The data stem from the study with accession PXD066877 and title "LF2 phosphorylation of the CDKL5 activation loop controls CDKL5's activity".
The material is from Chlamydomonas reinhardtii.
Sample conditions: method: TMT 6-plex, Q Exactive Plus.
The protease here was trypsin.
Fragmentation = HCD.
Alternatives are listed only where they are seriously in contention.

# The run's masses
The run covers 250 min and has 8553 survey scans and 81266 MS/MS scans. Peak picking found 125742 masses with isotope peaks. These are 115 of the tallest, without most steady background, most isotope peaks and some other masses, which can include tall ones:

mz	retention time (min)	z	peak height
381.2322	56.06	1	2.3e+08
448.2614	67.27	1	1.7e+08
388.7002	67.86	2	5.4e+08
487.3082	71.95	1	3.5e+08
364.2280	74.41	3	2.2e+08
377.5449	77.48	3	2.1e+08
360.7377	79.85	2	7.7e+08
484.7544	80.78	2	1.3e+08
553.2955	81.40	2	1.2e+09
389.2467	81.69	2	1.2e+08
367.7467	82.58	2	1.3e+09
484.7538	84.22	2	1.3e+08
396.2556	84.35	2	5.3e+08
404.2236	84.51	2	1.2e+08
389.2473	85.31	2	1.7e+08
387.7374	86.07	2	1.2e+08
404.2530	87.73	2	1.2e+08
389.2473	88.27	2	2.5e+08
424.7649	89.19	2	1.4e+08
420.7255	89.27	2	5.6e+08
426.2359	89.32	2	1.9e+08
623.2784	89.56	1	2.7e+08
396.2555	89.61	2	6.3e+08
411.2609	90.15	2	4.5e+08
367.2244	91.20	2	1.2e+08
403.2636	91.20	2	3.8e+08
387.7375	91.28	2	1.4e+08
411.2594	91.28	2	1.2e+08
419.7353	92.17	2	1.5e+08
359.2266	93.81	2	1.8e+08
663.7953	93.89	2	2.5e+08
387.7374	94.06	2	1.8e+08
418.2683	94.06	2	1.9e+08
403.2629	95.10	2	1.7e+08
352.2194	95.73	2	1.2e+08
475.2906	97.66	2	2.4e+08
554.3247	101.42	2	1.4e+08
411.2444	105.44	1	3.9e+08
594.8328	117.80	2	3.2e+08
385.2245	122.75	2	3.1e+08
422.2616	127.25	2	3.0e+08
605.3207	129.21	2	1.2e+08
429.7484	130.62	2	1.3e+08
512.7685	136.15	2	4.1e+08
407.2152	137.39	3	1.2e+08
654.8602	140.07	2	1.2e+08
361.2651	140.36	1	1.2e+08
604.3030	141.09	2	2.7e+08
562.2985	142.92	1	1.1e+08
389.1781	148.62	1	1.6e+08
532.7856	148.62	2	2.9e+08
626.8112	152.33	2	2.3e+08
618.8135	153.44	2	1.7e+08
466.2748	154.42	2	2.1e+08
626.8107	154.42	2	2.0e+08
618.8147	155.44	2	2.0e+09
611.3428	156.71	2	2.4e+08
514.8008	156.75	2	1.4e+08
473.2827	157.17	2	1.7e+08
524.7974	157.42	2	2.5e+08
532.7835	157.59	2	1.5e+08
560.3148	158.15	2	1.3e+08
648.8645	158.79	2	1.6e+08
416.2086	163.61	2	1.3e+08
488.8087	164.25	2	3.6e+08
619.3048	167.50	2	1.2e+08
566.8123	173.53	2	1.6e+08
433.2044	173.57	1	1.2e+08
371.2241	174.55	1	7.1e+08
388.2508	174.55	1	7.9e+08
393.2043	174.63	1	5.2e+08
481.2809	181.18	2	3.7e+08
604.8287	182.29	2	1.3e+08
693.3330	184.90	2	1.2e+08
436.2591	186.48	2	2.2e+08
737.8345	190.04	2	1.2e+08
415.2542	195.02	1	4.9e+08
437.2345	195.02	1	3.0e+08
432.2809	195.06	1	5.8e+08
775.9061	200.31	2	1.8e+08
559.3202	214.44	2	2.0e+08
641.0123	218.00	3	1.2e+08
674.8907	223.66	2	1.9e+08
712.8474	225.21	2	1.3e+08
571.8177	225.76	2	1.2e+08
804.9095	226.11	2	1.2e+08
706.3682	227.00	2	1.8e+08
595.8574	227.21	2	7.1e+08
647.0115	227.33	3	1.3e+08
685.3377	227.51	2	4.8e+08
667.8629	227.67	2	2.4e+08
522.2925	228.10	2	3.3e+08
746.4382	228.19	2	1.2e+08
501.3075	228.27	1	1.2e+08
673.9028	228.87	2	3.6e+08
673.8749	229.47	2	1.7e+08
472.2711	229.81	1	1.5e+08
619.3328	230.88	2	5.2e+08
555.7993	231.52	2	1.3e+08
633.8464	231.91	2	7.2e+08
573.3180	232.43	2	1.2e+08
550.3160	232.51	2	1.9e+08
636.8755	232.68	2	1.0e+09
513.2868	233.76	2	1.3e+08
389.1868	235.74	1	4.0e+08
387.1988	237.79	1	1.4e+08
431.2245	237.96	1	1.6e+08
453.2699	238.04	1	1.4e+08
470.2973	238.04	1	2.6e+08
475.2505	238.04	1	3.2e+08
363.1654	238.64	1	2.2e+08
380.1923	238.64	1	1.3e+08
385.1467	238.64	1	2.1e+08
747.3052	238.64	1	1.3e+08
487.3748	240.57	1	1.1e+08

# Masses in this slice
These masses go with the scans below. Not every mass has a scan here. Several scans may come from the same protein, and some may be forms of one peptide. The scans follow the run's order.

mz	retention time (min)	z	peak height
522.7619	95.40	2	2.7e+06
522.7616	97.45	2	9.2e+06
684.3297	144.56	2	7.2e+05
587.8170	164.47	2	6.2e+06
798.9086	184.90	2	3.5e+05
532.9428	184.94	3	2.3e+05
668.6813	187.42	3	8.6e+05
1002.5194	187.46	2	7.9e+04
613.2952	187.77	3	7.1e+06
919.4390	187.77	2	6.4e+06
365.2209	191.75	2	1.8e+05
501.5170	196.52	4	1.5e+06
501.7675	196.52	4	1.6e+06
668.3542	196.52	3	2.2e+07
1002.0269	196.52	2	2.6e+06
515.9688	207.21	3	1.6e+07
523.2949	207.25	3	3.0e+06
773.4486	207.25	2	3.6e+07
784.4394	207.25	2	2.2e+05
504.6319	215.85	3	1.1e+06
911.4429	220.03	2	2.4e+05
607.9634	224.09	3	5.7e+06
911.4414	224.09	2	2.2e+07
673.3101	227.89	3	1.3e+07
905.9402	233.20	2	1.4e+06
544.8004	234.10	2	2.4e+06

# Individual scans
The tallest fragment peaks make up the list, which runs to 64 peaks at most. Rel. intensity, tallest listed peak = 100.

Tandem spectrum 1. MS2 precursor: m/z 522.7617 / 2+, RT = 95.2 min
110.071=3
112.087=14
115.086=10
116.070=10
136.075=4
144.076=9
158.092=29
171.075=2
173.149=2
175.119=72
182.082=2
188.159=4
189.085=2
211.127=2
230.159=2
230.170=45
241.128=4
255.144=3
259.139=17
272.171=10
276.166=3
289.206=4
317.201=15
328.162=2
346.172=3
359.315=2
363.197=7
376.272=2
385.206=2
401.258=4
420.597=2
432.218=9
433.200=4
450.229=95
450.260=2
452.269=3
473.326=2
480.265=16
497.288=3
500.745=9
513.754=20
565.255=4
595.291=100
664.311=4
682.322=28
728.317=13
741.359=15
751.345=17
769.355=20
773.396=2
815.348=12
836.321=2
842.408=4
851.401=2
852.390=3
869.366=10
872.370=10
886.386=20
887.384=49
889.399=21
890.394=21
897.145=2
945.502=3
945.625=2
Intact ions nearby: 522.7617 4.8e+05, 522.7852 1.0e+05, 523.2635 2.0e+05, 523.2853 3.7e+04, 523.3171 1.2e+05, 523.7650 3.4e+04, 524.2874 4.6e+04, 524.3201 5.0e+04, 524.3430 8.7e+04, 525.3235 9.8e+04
Peptide matches:
1. (tmt)-SYN(deam)SSTR	secure, 99%
From: Dynein beta chain, flagellar outer arm (ODA4, Q39565)
Explained peaks:
ion	m/z
imm. R-NH3	112.09
imm. Y	136.08
y1-NH3	158.09
internal-ST-H2O	171.08
y1	175.12
internal-ST	189.09
tag ion	230.17
y2-NH3	259.14
y2	276.17
a1	289.21
b1	317.20
y3-NH3	346.17
y3	363.20
y4-H2O	432.22
y4-NH3	433.20
y4	450.23
a2	452.27
b2	480.27
parent-H2O 2+	513.75
y5	565.26
b3	595.29
b4-H2O	664.31
b4	682.32
y6	728.32
a5	741.36
b5-H2O	751.35
b5	769.36
b6-H2O	852.39

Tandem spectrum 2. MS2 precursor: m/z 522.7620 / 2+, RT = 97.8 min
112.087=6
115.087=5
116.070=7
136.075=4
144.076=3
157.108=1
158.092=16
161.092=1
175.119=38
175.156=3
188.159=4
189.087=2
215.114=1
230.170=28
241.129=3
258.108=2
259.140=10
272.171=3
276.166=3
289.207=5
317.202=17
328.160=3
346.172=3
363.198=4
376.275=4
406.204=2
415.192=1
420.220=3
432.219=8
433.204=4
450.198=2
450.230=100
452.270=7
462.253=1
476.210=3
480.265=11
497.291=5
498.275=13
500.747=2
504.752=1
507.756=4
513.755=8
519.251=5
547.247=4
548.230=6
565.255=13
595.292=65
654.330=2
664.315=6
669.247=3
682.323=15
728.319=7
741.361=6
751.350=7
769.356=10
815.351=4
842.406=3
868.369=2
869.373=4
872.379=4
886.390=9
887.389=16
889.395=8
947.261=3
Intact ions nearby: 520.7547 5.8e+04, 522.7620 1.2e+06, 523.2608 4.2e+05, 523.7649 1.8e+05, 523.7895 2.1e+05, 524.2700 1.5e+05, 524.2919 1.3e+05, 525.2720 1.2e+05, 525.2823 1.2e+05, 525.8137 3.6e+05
The same precursor as scan 1, but 3 min later. The peaks in common include scan 1's b4, b5, y1, y2, y3, y4, y5 and y6.
Peptide matches:
1. (tmt)-SYN(deam)SSTR	secure, 99%
From: Dynein beta chain, flagellar outer arm (ODA4, Q39565)
Explained peaks:
ion	m/z
imm. R-NH3	112.09
imm. Y	136.08
y1-H2O	157.11
y1-NH3	158.09
internal-ST-CO	161.09
y1	175.12
internal-ST	189.09
tag ion	230.17
y2-NH3	259.14
y2	276.17
a1	289.21
b1	317.20
y3-NH3	346.17
y3	363.20
y4-H2O	432.22
y4-NH3	433.20
y4	450.23
a2	452.27
b2-H2O	462.25
b2	480.27
parent-H2O 2+	513.76
y5-H2O	547.25
y5-NH3	548.23
y5	565.26
b3	595.29
a4	654.33
b4-H2O	664.32
b4	682.32
y6	728.32
a5	741.36
b5-H2O	751.35
b5	769.36

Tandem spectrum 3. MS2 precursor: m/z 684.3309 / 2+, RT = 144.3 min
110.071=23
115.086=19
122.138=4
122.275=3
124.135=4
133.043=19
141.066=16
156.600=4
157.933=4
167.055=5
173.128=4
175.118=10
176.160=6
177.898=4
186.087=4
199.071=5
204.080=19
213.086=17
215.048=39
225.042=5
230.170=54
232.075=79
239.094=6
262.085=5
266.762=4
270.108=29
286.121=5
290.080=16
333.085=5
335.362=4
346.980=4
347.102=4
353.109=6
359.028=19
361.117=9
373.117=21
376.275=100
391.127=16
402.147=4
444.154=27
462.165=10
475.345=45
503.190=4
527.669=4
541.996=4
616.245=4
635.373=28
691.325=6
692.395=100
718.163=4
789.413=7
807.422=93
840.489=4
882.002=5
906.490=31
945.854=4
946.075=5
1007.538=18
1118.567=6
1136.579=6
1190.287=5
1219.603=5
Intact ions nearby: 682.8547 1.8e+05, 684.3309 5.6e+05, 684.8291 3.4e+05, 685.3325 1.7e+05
Peptide matches:
1. AC(cam)ETVDGC(cam)VK(tmt)	secure, 99%
From: phosphoglycerate mutase (2,3-diphosphoglycerate-independent) (CHLRE_06g272050v5, A8HVU5)
Explained peaks:
ion	m/z
imm. C(cam)	133.04
a2	204.08
tag ion	230.17
b2	232.08
internal-C(cam)E-CO	262.09
internal-C(cam)E	290.08
internal-DGC(cam)	333.09
b3	361.12
internal-C(cam)ET-H2O	373.12
y1	376.28
internal-C(cam)ET	391.13
b4-H2O	444.15
b4	462.17
y2	475.35
y3	635.37
y4	692.40
y5-H2O	789.41
y5	807.42
y6	906.49
y7	1007.54
y8-H2O	1118.57
y8	1136.58

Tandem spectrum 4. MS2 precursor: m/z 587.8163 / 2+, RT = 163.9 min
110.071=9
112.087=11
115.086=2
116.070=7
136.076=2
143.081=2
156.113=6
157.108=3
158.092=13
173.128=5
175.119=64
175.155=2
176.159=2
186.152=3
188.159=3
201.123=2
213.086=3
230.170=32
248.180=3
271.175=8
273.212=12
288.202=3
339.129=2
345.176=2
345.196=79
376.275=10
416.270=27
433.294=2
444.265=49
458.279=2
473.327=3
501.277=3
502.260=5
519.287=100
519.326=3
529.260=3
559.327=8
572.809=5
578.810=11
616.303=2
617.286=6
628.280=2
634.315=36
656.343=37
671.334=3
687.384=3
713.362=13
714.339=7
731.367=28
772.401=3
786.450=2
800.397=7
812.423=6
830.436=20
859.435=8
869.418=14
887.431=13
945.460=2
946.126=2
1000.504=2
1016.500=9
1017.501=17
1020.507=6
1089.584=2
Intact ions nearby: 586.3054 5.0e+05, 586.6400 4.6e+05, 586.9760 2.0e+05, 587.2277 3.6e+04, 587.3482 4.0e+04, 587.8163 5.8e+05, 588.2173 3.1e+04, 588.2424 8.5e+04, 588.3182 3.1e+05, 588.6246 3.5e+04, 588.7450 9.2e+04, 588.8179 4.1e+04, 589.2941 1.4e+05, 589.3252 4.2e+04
Peptide matches:
1. (tmt)-DVPDGSSIR	secure, 99%
From: phosphoglycerate mutase (2,3-diphosphoglycerate-independent) (CHLRE_06g272050v5, A8HVU5)
Explained peaks:
ion	m/z
imm. R-NH3	112.09
y1-H2O	157.11
y1-NH3	158.09
internal-SI-CO	173.13
y1	175.12
internal-SI	201.12
internal-PD	213.09
tag ion	230.17
y2-NH3	271.18
y2	288.20
internal-GSSI	345.18
b1	345.20
a2	416.27
b2	444.27
y5-H2O	501.28
y5-NH3	502.26
y5	519.29
parent-H2O 2+	578.81
y6-H2O	616.30
y6-NH3	617.29
y6	634.32
b4	656.34
b5	713.36
y7-NH3	714.34
y7	731.37
a6	772.40
b6	800.40
y8-H2O	812.42
y8	830.44
a7	859.44
b7-H2O	869.42
b7	887.43
b8	1000.50

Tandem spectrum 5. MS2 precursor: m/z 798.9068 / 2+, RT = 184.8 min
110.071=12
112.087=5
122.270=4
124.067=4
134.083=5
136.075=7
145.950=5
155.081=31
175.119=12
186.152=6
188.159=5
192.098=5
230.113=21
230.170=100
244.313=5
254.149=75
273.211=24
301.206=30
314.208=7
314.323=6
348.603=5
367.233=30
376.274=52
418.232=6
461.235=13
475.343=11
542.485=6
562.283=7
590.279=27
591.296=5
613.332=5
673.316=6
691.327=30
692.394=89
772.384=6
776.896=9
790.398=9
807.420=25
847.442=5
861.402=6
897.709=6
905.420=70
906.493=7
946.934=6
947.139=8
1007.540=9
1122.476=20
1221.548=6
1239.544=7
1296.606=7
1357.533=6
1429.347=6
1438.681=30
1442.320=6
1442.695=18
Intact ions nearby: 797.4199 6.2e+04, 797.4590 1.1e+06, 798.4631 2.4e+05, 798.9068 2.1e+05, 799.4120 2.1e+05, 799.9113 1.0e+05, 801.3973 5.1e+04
Against scan 3, this peptide measures about 229.15 Da heavier. Recurring here: that scan's y1, y2, y4, y5, y6 and y7. Shifted by that mass: scan 3's b2 to 461.24, b3 to 590.28, b4 to 691.33.
Peptide matches:
1. (tmt)-AC(cam)ETVDGC(cam)VK(tmt)	secure, 99%
From: phosphoglycerate mutase (2,3-diphosphoglycerate-independent) (CHLRE_06g272050v5, A8HVU5)
Explained peaks:
ion	m/z
tag ion	230.17
a1	273.21
b1	301.21
y1	376.27
b2	461.24
y2	475.34
a3	562.28
b3	590.28
b4-H2O	673.32
b4	691.33
y4	692.39
b5-H2O	772.38
b5	790.40
y5	807.42
b6	905.42
y6	906.49
y7	1007.54
b8	1122.48
b9	1221.55
y9	1296.61

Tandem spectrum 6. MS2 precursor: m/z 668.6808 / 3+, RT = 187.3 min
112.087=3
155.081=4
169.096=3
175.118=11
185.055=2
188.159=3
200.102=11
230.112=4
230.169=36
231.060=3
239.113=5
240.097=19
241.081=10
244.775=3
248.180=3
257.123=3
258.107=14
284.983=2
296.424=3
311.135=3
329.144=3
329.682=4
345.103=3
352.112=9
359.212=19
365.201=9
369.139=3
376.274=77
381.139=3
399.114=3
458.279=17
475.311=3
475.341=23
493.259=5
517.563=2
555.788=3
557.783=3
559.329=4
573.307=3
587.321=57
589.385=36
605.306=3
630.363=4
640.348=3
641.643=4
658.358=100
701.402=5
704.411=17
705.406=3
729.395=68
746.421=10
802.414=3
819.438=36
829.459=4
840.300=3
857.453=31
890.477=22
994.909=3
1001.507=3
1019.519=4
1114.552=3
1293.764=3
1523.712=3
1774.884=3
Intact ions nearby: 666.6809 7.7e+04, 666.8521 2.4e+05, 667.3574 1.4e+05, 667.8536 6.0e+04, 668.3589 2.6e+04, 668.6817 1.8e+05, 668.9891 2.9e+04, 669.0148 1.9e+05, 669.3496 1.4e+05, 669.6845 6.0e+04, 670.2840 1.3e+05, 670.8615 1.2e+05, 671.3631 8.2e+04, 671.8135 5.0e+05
Peptide matches:
1. (tmt)-EVEAAQQEAN(deam)DNVK(tmt)	secure, 99%
From: Dynein beta chain, flagellar outer arm (ODA4, Q39565)
Explained peaks:
ion	m/z
internal-AQ	200.10
internal-QE-CO	230.11
tag ion	230.17
internal-N(deam)D	231.06
internal-QE-H2O	240.10
internal-QQ	257.12
internal-QE	258.11
internal-QEA-H2O	311.14
internal-QEA	329.14
internal-N(deam)DN	345.10
b1	359.21
y1	376.27
b2	458.28
y2	475.34
a3	559.33
b3	587.32
y3	589.39
a4	630.36
b4-H2O	640.35
b4	658.36
a5	701.40
y4	704.41
b5	729.40
y5-NH3	802.41
y5	819.44
a6	829.46
b6	857.45
y6	890.48
y7-H2O	1001.51
y7	1019.52
b8	1114.55

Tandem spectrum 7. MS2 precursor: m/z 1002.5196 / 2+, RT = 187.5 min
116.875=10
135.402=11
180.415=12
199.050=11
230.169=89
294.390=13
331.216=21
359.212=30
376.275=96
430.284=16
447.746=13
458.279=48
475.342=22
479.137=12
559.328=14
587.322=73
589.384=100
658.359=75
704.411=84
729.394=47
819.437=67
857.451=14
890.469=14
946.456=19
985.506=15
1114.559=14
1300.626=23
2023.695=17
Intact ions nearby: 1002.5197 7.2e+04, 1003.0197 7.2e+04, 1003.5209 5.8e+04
Same neutral mass as scan 6, in a different charge state and at about the same time. The peaks in common include scan 6's b6, b8, y1, y2, y3, y4, y5 and y6.
Peptide matches:
1. (tmt)-EVEAAQQEAN(deam)DNVK(tmt)	secure, 99%
From: Dynein beta chain, flagellar outer arm (ODA4, Q39565)
Explained peaks:
ion	m/z
tag ion	230.17
a1	331.22
b1	359.21
y1	376.28
a2	430.28
b2	458.28
y2	475.34
a3	559.33
b3	587.32
y3	589.38
b4	658.36
y4	704.41
b5	729.39
y5	819.44
b6	857.45
y6	890.47
b7	985.51
b8	1114.56
b10	1300.63

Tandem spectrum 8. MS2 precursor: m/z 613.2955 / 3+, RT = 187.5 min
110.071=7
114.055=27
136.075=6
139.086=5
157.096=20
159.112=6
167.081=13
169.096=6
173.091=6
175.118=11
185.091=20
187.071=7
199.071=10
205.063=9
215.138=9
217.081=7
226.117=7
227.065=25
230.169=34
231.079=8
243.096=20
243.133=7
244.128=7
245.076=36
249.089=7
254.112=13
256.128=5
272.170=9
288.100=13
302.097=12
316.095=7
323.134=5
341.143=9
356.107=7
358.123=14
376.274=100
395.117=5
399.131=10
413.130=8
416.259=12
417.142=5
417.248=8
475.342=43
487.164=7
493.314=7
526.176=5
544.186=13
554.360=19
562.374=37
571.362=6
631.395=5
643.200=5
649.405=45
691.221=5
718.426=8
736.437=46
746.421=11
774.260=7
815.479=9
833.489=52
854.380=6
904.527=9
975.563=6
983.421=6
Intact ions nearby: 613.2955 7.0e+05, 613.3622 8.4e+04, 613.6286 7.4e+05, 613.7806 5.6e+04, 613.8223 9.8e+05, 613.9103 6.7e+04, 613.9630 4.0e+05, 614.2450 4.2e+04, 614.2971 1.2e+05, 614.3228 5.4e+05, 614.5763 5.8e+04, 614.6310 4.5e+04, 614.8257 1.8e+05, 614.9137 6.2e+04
Peptide matches:
1. (ac)-AEDEGM(ox)TAAAPSSSVK(tmt)	secure, 99%
From: Dynein beta chain, flagellar outer arm (ODA4, Q39565)
Explained peaks:
ion	m/z
b1	114.06
internal-PS-CO	157.10
internal-PS-H2O	167.08
internal-AP	169.10
internal-TA	173.09
internal-PS	185.09
internal-EG	187.07
internal-GM(ox)	205.06
internal-ED-CO	217.08
internal-TAA-H2O	226.12
internal-ED-H2O	227.07
tag ion	230.17
internal-M(ox)T-H2O	231.08
b2	243.10
internal-TAA	244.13
internal-ED	245.08
internal-M(ox)T	249.09
internal-APS	256.13
internal-DEG	302.10
b3	358.12
y1	376.27
y6 2+	417.25
y2	475.34
b4	487.16
b5-H2O	526.18
b5	544.19
y3	562.37
y4-H2O	631.40
y4	649.41
b6	691.22
y5-H2O	718.43
y5	736.44
b7-H2O	774.26
y6-H2O	815.48
y6	833.49
y7	904.53
y8	975.56

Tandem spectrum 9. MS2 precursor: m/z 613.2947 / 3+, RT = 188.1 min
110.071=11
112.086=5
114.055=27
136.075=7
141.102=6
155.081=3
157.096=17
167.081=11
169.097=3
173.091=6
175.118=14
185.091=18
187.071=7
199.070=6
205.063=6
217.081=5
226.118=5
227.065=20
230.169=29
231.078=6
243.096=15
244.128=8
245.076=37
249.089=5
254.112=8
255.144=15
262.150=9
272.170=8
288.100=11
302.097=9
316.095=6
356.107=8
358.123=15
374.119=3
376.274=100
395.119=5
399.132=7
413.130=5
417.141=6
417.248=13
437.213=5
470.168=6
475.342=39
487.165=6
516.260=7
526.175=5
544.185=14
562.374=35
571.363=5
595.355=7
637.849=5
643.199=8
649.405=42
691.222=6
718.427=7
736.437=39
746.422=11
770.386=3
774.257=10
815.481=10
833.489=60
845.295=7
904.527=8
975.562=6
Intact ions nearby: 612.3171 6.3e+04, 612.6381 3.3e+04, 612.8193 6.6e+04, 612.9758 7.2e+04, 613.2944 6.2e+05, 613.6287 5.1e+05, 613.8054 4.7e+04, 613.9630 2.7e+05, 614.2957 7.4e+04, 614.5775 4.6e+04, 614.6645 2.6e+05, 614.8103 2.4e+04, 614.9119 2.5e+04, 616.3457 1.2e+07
The same precursor as scan 8. The peaks in common include scan 8's y2, y3, y4, y5, y6, y6 2+, y7 and y8.
Peptide matches:
1. (ac)-AEDEGM(ox)TAAAPSSSVK(tmt)	secure, 99%
From: Dynein beta chain, flagellar outer arm (ODA4, Q39565)
Explained peaks:
ion	m/z
b1	114.06
internal-AP-CO	141.10
internal-TA-H2O	155.08
internal-PS-CO	157.10
internal-PS-H2O	167.08
internal-AP	169.10
internal-TA	173.09
internal-PS	185.09
internal-EG	187.07
internal-GM(ox)	205.06
internal-ED-CO	217.08
internal-TAA-H2O	226.12
internal-ED-H2O	227.07
tag ion	230.17
internal-M(ox)T-H2O	231.08
b2	243.10
internal-TAA	244.13
internal-ED	245.08
internal-M(ox)T	249.09
internal-DEG	302.10
internal-EDE-H2O	356.11
b3	358.12
internal-EDE	374.12
y1	376.27
y6 2+	417.25
y2	475.34
b4	487.17
b5-H2O	526.18
b5	544.19
y3	562.37
y4	649.41
b6	691.22
y5-H2O	718.43
y5	736.44
b7-H2O	774.26
y6-H2O	815.48
y6	833.49
b8-H2O	845.30
y7	904.53
y8	975.56

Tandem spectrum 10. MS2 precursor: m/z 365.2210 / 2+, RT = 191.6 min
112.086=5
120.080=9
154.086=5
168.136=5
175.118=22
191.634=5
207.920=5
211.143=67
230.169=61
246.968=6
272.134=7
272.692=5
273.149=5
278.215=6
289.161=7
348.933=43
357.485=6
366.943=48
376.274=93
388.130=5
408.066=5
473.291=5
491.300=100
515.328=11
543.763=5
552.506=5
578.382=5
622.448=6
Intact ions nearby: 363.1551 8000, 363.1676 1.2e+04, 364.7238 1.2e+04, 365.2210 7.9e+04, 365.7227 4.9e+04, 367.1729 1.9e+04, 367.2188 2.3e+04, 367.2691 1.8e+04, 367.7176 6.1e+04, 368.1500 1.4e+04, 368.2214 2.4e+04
Peptide matches: none found

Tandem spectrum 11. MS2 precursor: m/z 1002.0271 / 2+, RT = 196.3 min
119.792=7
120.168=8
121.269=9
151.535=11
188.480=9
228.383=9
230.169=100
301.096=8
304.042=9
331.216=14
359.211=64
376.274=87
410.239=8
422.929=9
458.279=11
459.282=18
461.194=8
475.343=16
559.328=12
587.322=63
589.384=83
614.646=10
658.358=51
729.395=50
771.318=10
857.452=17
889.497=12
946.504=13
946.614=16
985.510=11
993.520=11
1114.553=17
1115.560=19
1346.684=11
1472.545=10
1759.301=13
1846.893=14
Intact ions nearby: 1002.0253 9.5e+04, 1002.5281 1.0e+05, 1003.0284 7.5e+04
Relative to scan 6, this peptide measures about 0.98 Da lighter. Recurring here: scan 6's b3, b4, b5, b6, b8, y1, y2 and y3. Moved by the same mass: that scan's y6 to 889.50.
Peptide matches:
1. (tmt)-EVEAAQQEANDNVK(tmt)	secure, 99%
From: Dynein beta chain, flagellar outer arm (ODA4, Q39565)
Explained peaks:
ion	m/z
tag ion	230.17
a1	331.22
b1	359.21
y1	376.27
b2	458.28
y2	475.34
a3	559.33
b3	587.32
y3	589.38
b4	658.36
b5	729.40
b6	857.45
y6	889.50
b7	985.51
b8	1114.55
b8 13C	1115.56

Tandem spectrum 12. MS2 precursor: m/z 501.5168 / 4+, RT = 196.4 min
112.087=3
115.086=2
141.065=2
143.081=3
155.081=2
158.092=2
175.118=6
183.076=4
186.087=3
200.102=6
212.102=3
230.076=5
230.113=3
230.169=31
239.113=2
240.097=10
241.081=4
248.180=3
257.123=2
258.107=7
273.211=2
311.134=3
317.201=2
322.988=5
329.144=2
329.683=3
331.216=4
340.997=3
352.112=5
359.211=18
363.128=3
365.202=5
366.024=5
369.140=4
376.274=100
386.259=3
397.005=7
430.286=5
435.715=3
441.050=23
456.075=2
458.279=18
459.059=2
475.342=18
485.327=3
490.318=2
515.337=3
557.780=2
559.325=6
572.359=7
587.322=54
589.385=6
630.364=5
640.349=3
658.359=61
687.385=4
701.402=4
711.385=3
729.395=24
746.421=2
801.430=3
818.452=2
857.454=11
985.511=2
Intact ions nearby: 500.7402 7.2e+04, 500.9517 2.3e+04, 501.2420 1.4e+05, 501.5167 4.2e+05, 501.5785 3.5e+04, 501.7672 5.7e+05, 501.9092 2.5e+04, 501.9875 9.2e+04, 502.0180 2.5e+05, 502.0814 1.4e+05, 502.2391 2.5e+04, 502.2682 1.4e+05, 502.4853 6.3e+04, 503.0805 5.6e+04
Same neutral mass as scan 11, at another charge and at about the same time. The peaks in common include scan 11's b3, b4, b5, b6, b7, y1, y2 and y3.
Peptide matches:
1. (tmt)-EVEAAQQEANDNVK(tmt)	secure, 99%
From: Dynein beta chain, flagellar outer arm (ODA4, Q39565)
Explained peaks:
ion	m/z
internal-AA-CO	115.09
internal-AA	143.08
internal-AN-CO	158.09
internal-AN	186.09
internal-AQ	200.10
internal-ND	230.08
internal-QE-CO	230.11
tag ion	230.17
internal-QE-H2O	240.10
internal-QQ	257.12
internal-QE	258.11
internal-QEA-H2O	311.13
internal-QEA	329.14
a1	331.22
b1	359.21
y1	376.27
a2	430.29
b2	458.28
y2	475.34
a3	559.33
y3-NH3	572.36
b3	587.32
y3	589.39
a4	630.36
b4-H2O	640.35
b4	658.36
y4-NH3	687.39
a5	701.40
b5-H2O	711.39
b5	729.40
y5-NH3	801.43
y5	818.45
b6	857.45
b7	985.51

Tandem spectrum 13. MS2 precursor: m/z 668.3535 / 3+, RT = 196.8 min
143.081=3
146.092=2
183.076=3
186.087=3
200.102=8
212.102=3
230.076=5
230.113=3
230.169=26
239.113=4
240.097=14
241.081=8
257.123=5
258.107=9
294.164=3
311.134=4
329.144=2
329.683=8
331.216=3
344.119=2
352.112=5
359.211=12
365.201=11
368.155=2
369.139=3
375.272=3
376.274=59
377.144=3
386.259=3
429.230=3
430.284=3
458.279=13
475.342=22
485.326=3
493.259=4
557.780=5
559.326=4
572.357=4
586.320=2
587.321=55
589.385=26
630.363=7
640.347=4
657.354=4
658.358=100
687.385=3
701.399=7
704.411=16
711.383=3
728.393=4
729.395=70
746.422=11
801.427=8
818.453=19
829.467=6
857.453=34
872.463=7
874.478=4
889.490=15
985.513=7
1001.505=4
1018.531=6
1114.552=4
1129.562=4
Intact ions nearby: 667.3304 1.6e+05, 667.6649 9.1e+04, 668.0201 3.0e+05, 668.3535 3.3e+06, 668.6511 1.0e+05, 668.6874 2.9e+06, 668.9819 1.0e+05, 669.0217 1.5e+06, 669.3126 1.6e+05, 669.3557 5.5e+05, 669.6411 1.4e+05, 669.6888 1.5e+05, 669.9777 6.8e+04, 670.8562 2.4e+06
Same neutral mass as scan 12, in a different charge state and at about the same time. The peaks in common include scan 12's b4, b5, b6, b7, y1, y2, y3 and y5.
Peptide matches:
1. (tmt)-EVEAAQQEANDNVK(tmt)	secure, 99%
From: Dynein beta chain, flagellar outer arm (ODA4, Q39565)
Explained peaks:
ion	m/z
internal-AA	143.08
internal-AN	186.09
internal-AQ	200.10
internal-ND	230.08
internal-QE-CO	230.11
tag ion	230.17
internal-QE-H2O	240.10
internal-QQ	257.12
internal-QE	258.11
internal-QEA-H2O	311.13
internal-QEA	329.14
a1	331.22
internal-NDN	344.12
b1	359.21
y1	376.27
a2	430.28
b2	458.28
y2	475.34
a3	559.33
y3-NH3	572.36
b3	587.32
y3	589.39
a4	630.36
b4-H2O	640.35
b4	658.36
y4-NH3	687.39
a5	701.40
y4	704.41
b5-H2O	711.38
b5	729.40
y5-NH3	801.43
y5	818.45
b6	857.45
y6-NH3	872.46
y6	889.49
b7	985.51
y7-NH3	1001.51
y7	1018.53
b8	1114.55
y8-NH3	1129.56

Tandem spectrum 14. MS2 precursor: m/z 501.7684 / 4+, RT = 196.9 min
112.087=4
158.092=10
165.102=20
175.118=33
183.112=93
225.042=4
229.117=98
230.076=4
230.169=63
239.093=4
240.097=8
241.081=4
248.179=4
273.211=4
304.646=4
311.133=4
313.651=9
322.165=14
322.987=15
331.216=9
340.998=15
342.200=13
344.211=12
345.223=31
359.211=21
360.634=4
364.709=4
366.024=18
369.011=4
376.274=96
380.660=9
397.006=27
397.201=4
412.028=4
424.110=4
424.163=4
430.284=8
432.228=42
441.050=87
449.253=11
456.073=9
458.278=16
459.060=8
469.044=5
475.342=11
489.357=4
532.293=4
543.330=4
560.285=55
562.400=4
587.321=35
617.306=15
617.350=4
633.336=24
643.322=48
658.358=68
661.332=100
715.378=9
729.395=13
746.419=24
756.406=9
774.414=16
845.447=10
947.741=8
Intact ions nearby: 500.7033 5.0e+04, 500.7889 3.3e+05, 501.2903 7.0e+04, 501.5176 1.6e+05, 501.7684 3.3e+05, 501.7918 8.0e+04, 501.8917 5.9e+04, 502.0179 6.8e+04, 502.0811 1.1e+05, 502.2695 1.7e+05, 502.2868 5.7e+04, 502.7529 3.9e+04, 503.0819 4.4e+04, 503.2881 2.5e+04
Peptide matches:
1. (tmt)-EVEAAQQEANDNVK(tmt) as its M+1 isotope	secure, 99%
From: Dynein beta chain, flagellar outer arm (ODA4, Q39565)
Explained peaks:
ion	m/z
tag ion	230.17
a1	331.22
b1	359.21
y1	376.27
a2	430.28
b2	458.28
y2	475.34
b3	587.32
b4	658.36
b5	729.40

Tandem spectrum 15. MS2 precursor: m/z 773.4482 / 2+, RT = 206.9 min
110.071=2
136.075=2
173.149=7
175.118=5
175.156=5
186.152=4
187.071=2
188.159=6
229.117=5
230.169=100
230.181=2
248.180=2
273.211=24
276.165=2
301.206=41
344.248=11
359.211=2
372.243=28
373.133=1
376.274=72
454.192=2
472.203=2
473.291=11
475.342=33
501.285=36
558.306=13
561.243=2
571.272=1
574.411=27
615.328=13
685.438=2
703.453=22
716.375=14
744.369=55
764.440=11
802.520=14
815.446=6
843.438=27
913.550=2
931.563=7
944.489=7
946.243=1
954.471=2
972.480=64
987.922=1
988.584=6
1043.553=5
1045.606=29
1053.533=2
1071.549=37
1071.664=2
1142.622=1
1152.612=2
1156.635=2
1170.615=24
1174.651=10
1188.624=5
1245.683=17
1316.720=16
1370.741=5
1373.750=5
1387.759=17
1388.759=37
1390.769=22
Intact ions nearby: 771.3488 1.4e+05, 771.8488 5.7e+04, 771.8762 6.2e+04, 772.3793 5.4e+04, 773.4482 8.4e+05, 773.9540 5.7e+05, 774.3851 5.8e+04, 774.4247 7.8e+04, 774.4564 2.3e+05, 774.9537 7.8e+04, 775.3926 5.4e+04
Peptide matches:
1. (tmt)-AAEGGEVEVVK(tmt)	secure, 99%
From: Dynein beta chain, flagellar outer arm (ODA4, Q39565)
Explained peaks:
ion	m/z
internal-EG	187.07
internal-EV	229.12
tag ion	230.17
a1	273.21
b1	301.21
a2	344.25
b2	372.24
internal-EGGE	373.13
y1	376.27
a3	473.29
y2	475.34
b3	501.29
b4	558.31
y3	574.41
b5	615.33
y4-H2O	685.44
y4	703.45
a6	716.38
b6	744.37
parent-H2O 2+	764.44
y5	802.52
a7	815.45
b7	843.44
y6-H2O	913.55
y6	931.56
a8	944.49
b8-H2O	954.47
b8	972.48
y7	988.58
a9	1043.55
y8	1045.61
b9-H2O	1053.53
b9	1071.55
a10	1142.62
b10-H2O	1152.61
y9-H2O	1156.64
b10	1170.62
y9	1174.65
y10	1245.68

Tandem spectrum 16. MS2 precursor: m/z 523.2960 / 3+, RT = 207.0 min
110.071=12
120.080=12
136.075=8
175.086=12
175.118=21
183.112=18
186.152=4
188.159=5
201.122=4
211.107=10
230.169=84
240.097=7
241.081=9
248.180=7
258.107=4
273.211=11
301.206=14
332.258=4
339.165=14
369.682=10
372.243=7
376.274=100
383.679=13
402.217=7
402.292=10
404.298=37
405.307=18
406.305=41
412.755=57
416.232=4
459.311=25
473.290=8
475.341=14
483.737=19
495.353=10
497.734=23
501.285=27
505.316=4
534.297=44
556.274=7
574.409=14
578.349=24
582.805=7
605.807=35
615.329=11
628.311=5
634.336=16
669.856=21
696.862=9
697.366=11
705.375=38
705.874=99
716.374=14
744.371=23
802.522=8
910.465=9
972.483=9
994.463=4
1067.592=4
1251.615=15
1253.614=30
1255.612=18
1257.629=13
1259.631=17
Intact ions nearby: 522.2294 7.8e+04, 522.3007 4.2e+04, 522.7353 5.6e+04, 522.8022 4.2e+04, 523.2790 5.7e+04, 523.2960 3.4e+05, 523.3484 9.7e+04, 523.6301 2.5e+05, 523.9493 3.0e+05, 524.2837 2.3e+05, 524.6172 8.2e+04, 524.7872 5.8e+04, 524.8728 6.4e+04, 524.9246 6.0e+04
Compared with scan 15, the neutral mass is about 21.98 Da heavier. The peaks in common include that scan's b1, b2, b3, b5, b6, y1, y2 and y3. Shifted by that mass: that scan's b8 to 994.46, y8 to 1067.59.
Peptide matches:
1. (tmt)-AAEGGEVEVVK(tmt) with a sodium ion in place of a proton (+21.982 Da) (unlocalised)	probable, 90%
From: Dynein beta chain, flagellar outer arm (ODA4, Q39565)
Explained peaks:
ion	m/z
tag ion	230.17
internal-AEG-H2O	240.10
internal-AEG	258.11
a1	273.21
b1	301.21
b2	372.24
y1	376.27
y5 2+	412.76
a3	473.29
y2	475.34
b3	501.29
y8 2+	534.30
y3	574.41
b5	615.33
y10 2+	634.34
a6	716.37
b6	744.37
b8	994.46
y8	1067.59

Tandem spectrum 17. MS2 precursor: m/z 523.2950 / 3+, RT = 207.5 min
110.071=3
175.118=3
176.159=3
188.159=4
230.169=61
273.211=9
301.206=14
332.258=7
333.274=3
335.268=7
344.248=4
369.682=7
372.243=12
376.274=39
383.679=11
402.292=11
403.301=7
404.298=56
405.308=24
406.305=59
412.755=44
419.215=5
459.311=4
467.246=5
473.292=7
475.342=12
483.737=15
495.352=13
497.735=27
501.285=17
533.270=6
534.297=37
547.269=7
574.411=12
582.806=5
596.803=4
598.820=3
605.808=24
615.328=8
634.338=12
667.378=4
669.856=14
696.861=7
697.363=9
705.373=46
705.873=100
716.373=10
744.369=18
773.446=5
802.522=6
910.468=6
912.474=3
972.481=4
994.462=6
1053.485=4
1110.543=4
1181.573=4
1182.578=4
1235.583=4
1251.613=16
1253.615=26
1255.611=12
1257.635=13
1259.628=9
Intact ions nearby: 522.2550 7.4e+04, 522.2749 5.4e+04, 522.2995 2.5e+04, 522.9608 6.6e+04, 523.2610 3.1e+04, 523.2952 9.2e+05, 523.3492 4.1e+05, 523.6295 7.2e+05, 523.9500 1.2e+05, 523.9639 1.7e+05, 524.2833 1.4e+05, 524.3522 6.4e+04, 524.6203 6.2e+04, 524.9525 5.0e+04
The same precursor as scan 16. A modification may sit on another residue here, which would move the fragments between the two sites. The peaks in common include that scan's b3, b5, b8, y1, y2, y3, y8 2+ and y10 2+.
Peptide matches:
1. (tmt)-AAEGGEVEVVK(tmt) with a sodium ion in place of a proton (+21.982 Da); the site is not settled	probable, 90%
From: Dynein beta chain, flagellar outer arm (ODA4, Q39565)
Explained peaks:
ion	m/z
tag ion	230.17
a1	273.21
b1	301.21
a2	344.25
b2	372.24
y1	376.27
a3	473.29
y2	475.34
b3	501.29
y8 2+	534.30
y3	574.41
y9 2+	598.82
b5	615.33
y10 2+	634.34
y5	802.52
b8	994.46

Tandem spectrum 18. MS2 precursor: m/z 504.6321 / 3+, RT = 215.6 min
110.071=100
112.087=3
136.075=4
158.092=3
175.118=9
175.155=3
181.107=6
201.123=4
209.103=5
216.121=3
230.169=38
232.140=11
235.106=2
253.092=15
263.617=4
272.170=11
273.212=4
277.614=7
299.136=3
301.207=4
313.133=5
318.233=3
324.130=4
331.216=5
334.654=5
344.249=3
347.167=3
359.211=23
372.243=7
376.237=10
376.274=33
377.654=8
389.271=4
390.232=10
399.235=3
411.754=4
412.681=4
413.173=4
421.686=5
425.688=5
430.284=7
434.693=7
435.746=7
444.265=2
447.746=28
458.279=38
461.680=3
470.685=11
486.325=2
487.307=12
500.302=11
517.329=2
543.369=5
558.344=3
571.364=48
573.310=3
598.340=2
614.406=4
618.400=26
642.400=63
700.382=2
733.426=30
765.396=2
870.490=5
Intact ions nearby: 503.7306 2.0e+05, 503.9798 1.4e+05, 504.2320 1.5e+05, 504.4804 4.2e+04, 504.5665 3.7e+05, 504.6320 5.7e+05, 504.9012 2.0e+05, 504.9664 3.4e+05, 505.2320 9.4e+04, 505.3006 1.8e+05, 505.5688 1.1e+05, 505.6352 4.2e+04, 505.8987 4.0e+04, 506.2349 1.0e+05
Peptide matches:
1. (tmt)-EVIAHDLEK(tmt)	secure, 99%
From: Dynein beta chain, flagellar outer arm (ODA4, Q39565)
Explained peaks:
ion	m/z
imm. H	110.07
internal-AH-CO	181.11
internal-AH	209.10
tag ion	230.17
internal-HD	253.09
internal-AHD	324.13
a1	331.22
b1	359.21
y1	376.27
b5 2+	390.23
a2	430.28
y5 2+	435.75
b6 2+	447.75
b2	458.28
y2-H2O	487.31
a3	543.37
b3	571.36
a4	614.41
y3	618.40
b4	642.40
y4	733.43
y5	870.49

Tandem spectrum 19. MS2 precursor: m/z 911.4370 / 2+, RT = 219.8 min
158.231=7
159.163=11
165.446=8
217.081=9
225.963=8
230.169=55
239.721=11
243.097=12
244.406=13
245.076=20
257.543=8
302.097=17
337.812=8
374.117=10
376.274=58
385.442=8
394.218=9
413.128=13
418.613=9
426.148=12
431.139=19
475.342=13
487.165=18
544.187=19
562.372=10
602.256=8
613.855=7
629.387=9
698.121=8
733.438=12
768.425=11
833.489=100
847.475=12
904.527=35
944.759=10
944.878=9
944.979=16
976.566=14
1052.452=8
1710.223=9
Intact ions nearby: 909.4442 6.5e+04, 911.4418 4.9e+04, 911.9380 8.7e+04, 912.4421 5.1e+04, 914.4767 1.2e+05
Against scan 9, this peptide measures about 16.00 Da lighter. Shared peaks include scan 9's b2, b4, b5, y1, y2, y3, y6 and y7.
Peptide matches:
1. (ac)-AEDEGMTAAAPSSSVK(tmt)	secure, 99%
From: Dynein beta chain, flagellar outer arm (ODA4, Q39565)
Explained peaks:
ion	m/z
internal-ED-CO	217.08
tag ion	230.17
b2	243.10
internal-ED	245.08
internal-DEG	302.10
internal-EDE	374.12
y1	376.27
internal-EDEG	431.14
y2	475.34
b4	487.17
b5	544.19
y3	562.37
y6	833.49
y7	904.53

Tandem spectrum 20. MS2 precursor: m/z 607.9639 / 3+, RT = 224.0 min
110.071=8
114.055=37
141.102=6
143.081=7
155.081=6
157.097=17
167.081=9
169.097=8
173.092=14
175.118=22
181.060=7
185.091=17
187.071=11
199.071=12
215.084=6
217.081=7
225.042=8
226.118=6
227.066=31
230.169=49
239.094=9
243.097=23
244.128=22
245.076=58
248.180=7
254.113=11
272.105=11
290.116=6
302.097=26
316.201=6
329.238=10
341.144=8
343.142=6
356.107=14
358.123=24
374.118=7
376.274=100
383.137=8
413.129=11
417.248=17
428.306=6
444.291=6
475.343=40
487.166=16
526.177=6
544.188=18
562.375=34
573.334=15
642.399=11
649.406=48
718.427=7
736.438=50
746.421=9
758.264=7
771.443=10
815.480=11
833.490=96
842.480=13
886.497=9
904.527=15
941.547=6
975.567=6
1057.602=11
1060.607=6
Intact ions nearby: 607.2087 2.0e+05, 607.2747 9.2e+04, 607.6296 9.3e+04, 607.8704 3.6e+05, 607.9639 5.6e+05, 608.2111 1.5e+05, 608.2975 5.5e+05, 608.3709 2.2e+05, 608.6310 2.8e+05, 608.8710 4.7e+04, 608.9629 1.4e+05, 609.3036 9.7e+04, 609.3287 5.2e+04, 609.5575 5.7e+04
Same neutral mass as scan 19, in a different charge state, but 4 min later. Recurring here: scan 19's b2, b4, b5, y1, y2, y3, y6 and y7.
Peptide matches:
1. (ac)-AEDEGMTAAAPSSSVK(tmt)	secure, 99%
From: Dynein beta chain, flagellar outer arm (ODA4, Q39565)
Explained peaks:
ion	m/z
b1	114.06
internal-AP-CO	141.10
internal-AA	143.08
internal-TA-H2O	155.08
internal-PS-CO	157.10
internal-PS-H2O	167.08
internal-AP	169.10
internal-TA	173.09
internal-PS	185.09
internal-EG	187.07
internal-ED-CO	217.08
internal-TAA-H2O	226.12
internal-ED-H2O	227.07
tag ion	230.17
b2	243.10
internal-TAA	244.13
internal-ED	245.08
internal-GMT-H2O	272.11
internal-GMT	290.12
internal-DEG	302.10
y4-H2O 2+	316.20
internal-EDE-H2O	356.11
b3	358.12
internal-EDE	374.12
y1	376.27
y6 2+	417.25
y2	475.34
b4	487.17
b5-H2O	526.18
b5	544.19
y3	562.38
y4	649.41
y5-H2O	718.43
y5	736.44
b7-H2O	758.26
y6-H2O	815.48
y6	833.49
y7	904.53
y8	975.57

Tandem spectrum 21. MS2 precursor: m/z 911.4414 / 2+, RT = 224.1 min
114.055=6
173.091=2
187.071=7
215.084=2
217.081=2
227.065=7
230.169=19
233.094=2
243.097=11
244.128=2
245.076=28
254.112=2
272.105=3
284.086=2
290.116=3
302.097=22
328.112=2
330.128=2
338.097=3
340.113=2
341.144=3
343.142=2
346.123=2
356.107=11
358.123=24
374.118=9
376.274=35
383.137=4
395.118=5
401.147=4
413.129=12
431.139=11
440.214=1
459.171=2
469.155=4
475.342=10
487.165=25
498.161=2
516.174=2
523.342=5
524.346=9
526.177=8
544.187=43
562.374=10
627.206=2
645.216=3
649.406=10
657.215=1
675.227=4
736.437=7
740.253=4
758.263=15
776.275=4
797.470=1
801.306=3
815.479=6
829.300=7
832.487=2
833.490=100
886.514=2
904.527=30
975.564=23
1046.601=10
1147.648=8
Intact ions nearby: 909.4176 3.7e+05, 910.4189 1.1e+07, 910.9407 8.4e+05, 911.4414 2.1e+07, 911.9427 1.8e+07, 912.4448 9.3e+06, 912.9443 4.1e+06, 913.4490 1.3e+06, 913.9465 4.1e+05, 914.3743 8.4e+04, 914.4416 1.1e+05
The same neutral mass as scan 20, in a different charge state and at about the same time. The peaks in common include scan 20's y1, y2, y3, y4, y5, y6, y7 and y8.
Peptide matches:
1. (ac)-AEDEGMTAAAPSSSVK(tmt)	secure, 99%
From: Dynein beta chain, flagellar outer arm (ODA4, Q39565)
Explained peaks:
ion	m/z
b1	114.06
internal-TA	173.09
internal-EG	187.07
internal-MT-H2O	215.08
internal-ED-CO	217.08
internal-ED-H2O	227.07
tag ion	230.17
internal-MT	233.09
b2	243.10
internal-TAA	244.13
internal-ED	245.08
internal-GMT-H2O	272.11
internal-DEG-H2O	284.09
internal-GMT	290.12
internal-DEG	302.10
a3	330.13
b3-H2O	340.11
internal-EDE-H2O	356.11
b3	358.12
internal-EDE	374.12
y1	376.27
internal-EDEG	431.14
a4	459.17
b4-H2O	469.16
y2	475.34
b4	487.17
b5-H2O	526.18
b5	544.19
y3	562.37
y4	649.41
b6-H2O	657.22
b6	675.23
y5	736.44
b7-H2O	758.26
b7	776.28
y6-H2O	815.48
b8-H2O	829.30
y6	833.49
y7-H2O	886.51
y7	904.53
y8	975.56
y9	1046.60
y10	1147.65

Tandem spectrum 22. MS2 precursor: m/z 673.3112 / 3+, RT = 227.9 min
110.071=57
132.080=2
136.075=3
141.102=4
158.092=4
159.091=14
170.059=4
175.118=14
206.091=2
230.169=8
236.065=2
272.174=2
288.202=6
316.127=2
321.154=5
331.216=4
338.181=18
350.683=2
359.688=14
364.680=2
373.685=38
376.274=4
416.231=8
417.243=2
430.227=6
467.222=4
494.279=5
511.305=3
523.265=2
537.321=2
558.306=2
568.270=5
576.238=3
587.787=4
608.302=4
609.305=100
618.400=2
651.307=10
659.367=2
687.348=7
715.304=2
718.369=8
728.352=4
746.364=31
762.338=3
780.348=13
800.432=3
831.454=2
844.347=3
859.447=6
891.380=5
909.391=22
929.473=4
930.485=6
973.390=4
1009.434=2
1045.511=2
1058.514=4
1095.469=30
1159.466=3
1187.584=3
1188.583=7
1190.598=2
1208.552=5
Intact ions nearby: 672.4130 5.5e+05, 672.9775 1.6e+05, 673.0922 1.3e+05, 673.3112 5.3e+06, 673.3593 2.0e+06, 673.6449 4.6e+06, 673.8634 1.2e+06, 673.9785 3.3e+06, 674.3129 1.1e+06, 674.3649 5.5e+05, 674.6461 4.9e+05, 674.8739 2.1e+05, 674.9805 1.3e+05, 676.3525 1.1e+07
Peptide matches:
1. (tmt)-TYDHLWEEM(ox)TEYR	secure, 99%
From: Dynein beta chain, flagellar outer arm (ODA4, Q39565)
Explained peaks:
ion	m/z
imm. H	110.07
imm. Y	136.08
y1-NH3	158.09
imm. W	159.09
y1	175.12
tag ion	230.17
internal-WE	316.13
y2-NH3	321.15
b1	331.22
y2	338.18
b4-H2O 2+	364.68
b4 2+	373.69
b5 2+	430.23
y3	467.22
b2	494.28
b6 2+	523.27
y4	568.27
b7 2+	587.79
b3	609.31
y5-CH4SO	651.31
y5	715.30
a4	718.37
b4-H2O	728.35
b4	746.36
y6-CH4SO	780.35
a5	831.45
y6	844.35
b5	859.45
y7-CH4SO	909.39
y7	973.39
y8-CH4SO	1095.47
y8	1159.47
y9-CH4SO	1208.55

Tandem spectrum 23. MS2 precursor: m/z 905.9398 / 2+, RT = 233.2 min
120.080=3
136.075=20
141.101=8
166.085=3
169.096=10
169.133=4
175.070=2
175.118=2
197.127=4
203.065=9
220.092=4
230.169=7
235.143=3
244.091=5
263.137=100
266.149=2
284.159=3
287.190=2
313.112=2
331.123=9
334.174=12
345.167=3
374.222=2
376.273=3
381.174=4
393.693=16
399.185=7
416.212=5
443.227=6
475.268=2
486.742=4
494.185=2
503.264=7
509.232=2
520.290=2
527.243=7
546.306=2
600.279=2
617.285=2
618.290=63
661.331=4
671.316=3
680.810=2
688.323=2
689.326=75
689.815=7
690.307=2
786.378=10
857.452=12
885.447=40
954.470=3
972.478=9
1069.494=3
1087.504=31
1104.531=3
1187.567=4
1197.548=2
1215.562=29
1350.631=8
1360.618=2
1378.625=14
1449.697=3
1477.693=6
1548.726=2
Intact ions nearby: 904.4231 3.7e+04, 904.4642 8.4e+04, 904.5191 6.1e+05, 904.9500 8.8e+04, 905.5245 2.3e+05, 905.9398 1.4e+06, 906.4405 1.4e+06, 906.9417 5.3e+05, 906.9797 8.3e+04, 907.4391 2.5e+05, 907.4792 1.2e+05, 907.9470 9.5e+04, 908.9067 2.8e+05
Peptide matches:
1. (tmt)-GSEDAPVSDQYVAPF	secure, 99%
From: phosphoglycerate mutase (2,3-diphosphoglycerate-independent) (CHLRE_06g272050v5, A8HVU5)
Explained peaks:
ion	m/z
imm. F	120.08
imm. Y	136.08
internal-AP-CO	141.10
y1	166.09
internal-AP	169.10
internal-PV-CO	169.13
internal-SD-CO	175.07
internal-PV	197.13
internal-SD	203.07
tag ion	230.17
internal-DQ	244.09
y2	263.14
internal-PVS-H2O	266.15
internal-PVS	284.16
b1	287.19
internal-SDQ-H2O	313.11
internal-SDQ	331.12
y3	334.17
b2	374.22
internal-PVSD	399.19
a3	475.27
internal-SDQY	494.19
b3	503.26
internal-PVSDQ	527.24
b4-H2O	600.28
b4	618.29
a5	661.33
b5-H2O	671.32
b5	689.33
internal-PVSDQY	690.31
b6	786.38
a7	857.45
b7	885.45
b8-H2O	954.47
b8	972.48
b9-H2O	1069.49
b9	1087.50
y10-H2O	1104.53
a10	1187.57
b10-H2O	1197.55
b10	1215.56
a11	1350.63
b11-H2O	1360.62
b11	1378.63
a12	1449.70
b12	1477.69
b13	1548.73

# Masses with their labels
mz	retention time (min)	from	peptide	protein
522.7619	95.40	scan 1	(tmt)-SYN(deam)SSTR	ODA4
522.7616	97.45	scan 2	(tmt)-SYN(deam)SSTR	ODA4
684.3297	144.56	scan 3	AC(cam)ETVDGC(cam)VK(tmt)	phosphoglycerate mutase (2,3-diphosphoglycerate-independent) (A8HVU5)
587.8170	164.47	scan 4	(tmt)-DVPDGSSIR	phosphoglycerate mutase (2,3-diphosphoglycerate-independent) (A8HVU5)
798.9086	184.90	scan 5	(tmt)-AC(cam)ETVDGC(cam)VK(tmt)	phosphoglycerate mutase (2,3-diphosphoglycerate-independent) (A8HVU5)
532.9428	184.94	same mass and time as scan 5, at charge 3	(tmt)-AC(cam)ETVDGC(cam)VK(tmt)	phosphoglycerate mutase (2,3-diphosphoglycerate-independent) (A8HVU5)
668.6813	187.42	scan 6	(tmt)-EVEAAQQEAN(deam)DNVK(tmt)	ODA4
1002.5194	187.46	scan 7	(tmt)-EVEAAQQEAN(deam)DNVK(tmt)	ODA4
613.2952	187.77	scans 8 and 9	(ac)-AEDEGM(ox)TAAAPSSSVK(tmt)	ODA4
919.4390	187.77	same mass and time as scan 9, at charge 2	(ac)-AEDEGM(ox)TAAAPSSSVK(tmt)	ODA4
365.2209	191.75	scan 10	unlabelled	-
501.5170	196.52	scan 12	(tmt)-EVEAAQQEANDNVK(tmt)	ODA4
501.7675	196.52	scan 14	(tmt)-EVEAAQQEANDNVK(tmt) as its M+1 isotope	ODA4
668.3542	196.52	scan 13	(tmt)-EVEAAQQEANDNVK(tmt)	ODA4
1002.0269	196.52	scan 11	(tmt)-EVEAAQQEANDNVK(tmt)	ODA4
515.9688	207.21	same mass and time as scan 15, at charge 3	(tmt)-AAEGGEVEVVK(tmt)	ODA4
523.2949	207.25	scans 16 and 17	(tmt)-AAEGGEVEVVK(tmt) + a sodium ion in place of a proton (+21.982 Da) (site open)	ODA4
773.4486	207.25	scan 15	(tmt)-AAEGGEVEVVK(tmt)	ODA4
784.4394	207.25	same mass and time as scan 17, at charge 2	(tmt)-AAEGGEVEVVK(tmt) with a sodium ion in place of a proton (+21.982 Da); the site is not settled	ODA4
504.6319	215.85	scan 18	(tmt)-EVIAHDLEK(tmt)	ODA4
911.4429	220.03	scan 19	(ac)-AEDEGMTAAAPSSSVK(tmt)	ODA4
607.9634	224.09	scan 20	(ac)-AEDEGMTAAAPSSSVK(tmt)	ODA4
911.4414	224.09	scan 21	(ac)-AEDEGMTAAAPSSSVK(tmt)	ODA4
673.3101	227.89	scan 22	(tmt)-TYDHLWEEM(ox)TEYR	ODA4
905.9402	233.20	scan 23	(tmt)-GSEDAPVSDQYVAPF	phosphoglycerate mutase (2,3-diphosphoglycerate-independent) (A8HVU5)
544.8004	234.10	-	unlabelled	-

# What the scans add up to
- Scans 1, 2, 6, 7, 8, 9, 11, 12, 13, 14, 15, 16, 17, 18, 19, 20, 21 and 22: 6 peptides of Dynein beta chain, flagellar outer arm (ODA4, Q39565). These scans cover residues 2-17, 283-296, 337-343, 539-547, 623-635 and 709-719 of its 4568 residues.
- Scans 3, 4, 5 and 23: 3 peptides of phosphoglycerate mutase (2,3-diphosphoglycerate-independent) (CHLRE_06g272050v5, A8HVU5). These scans cover residues 238-246, 316-330 and 514-523 of its 626 residues.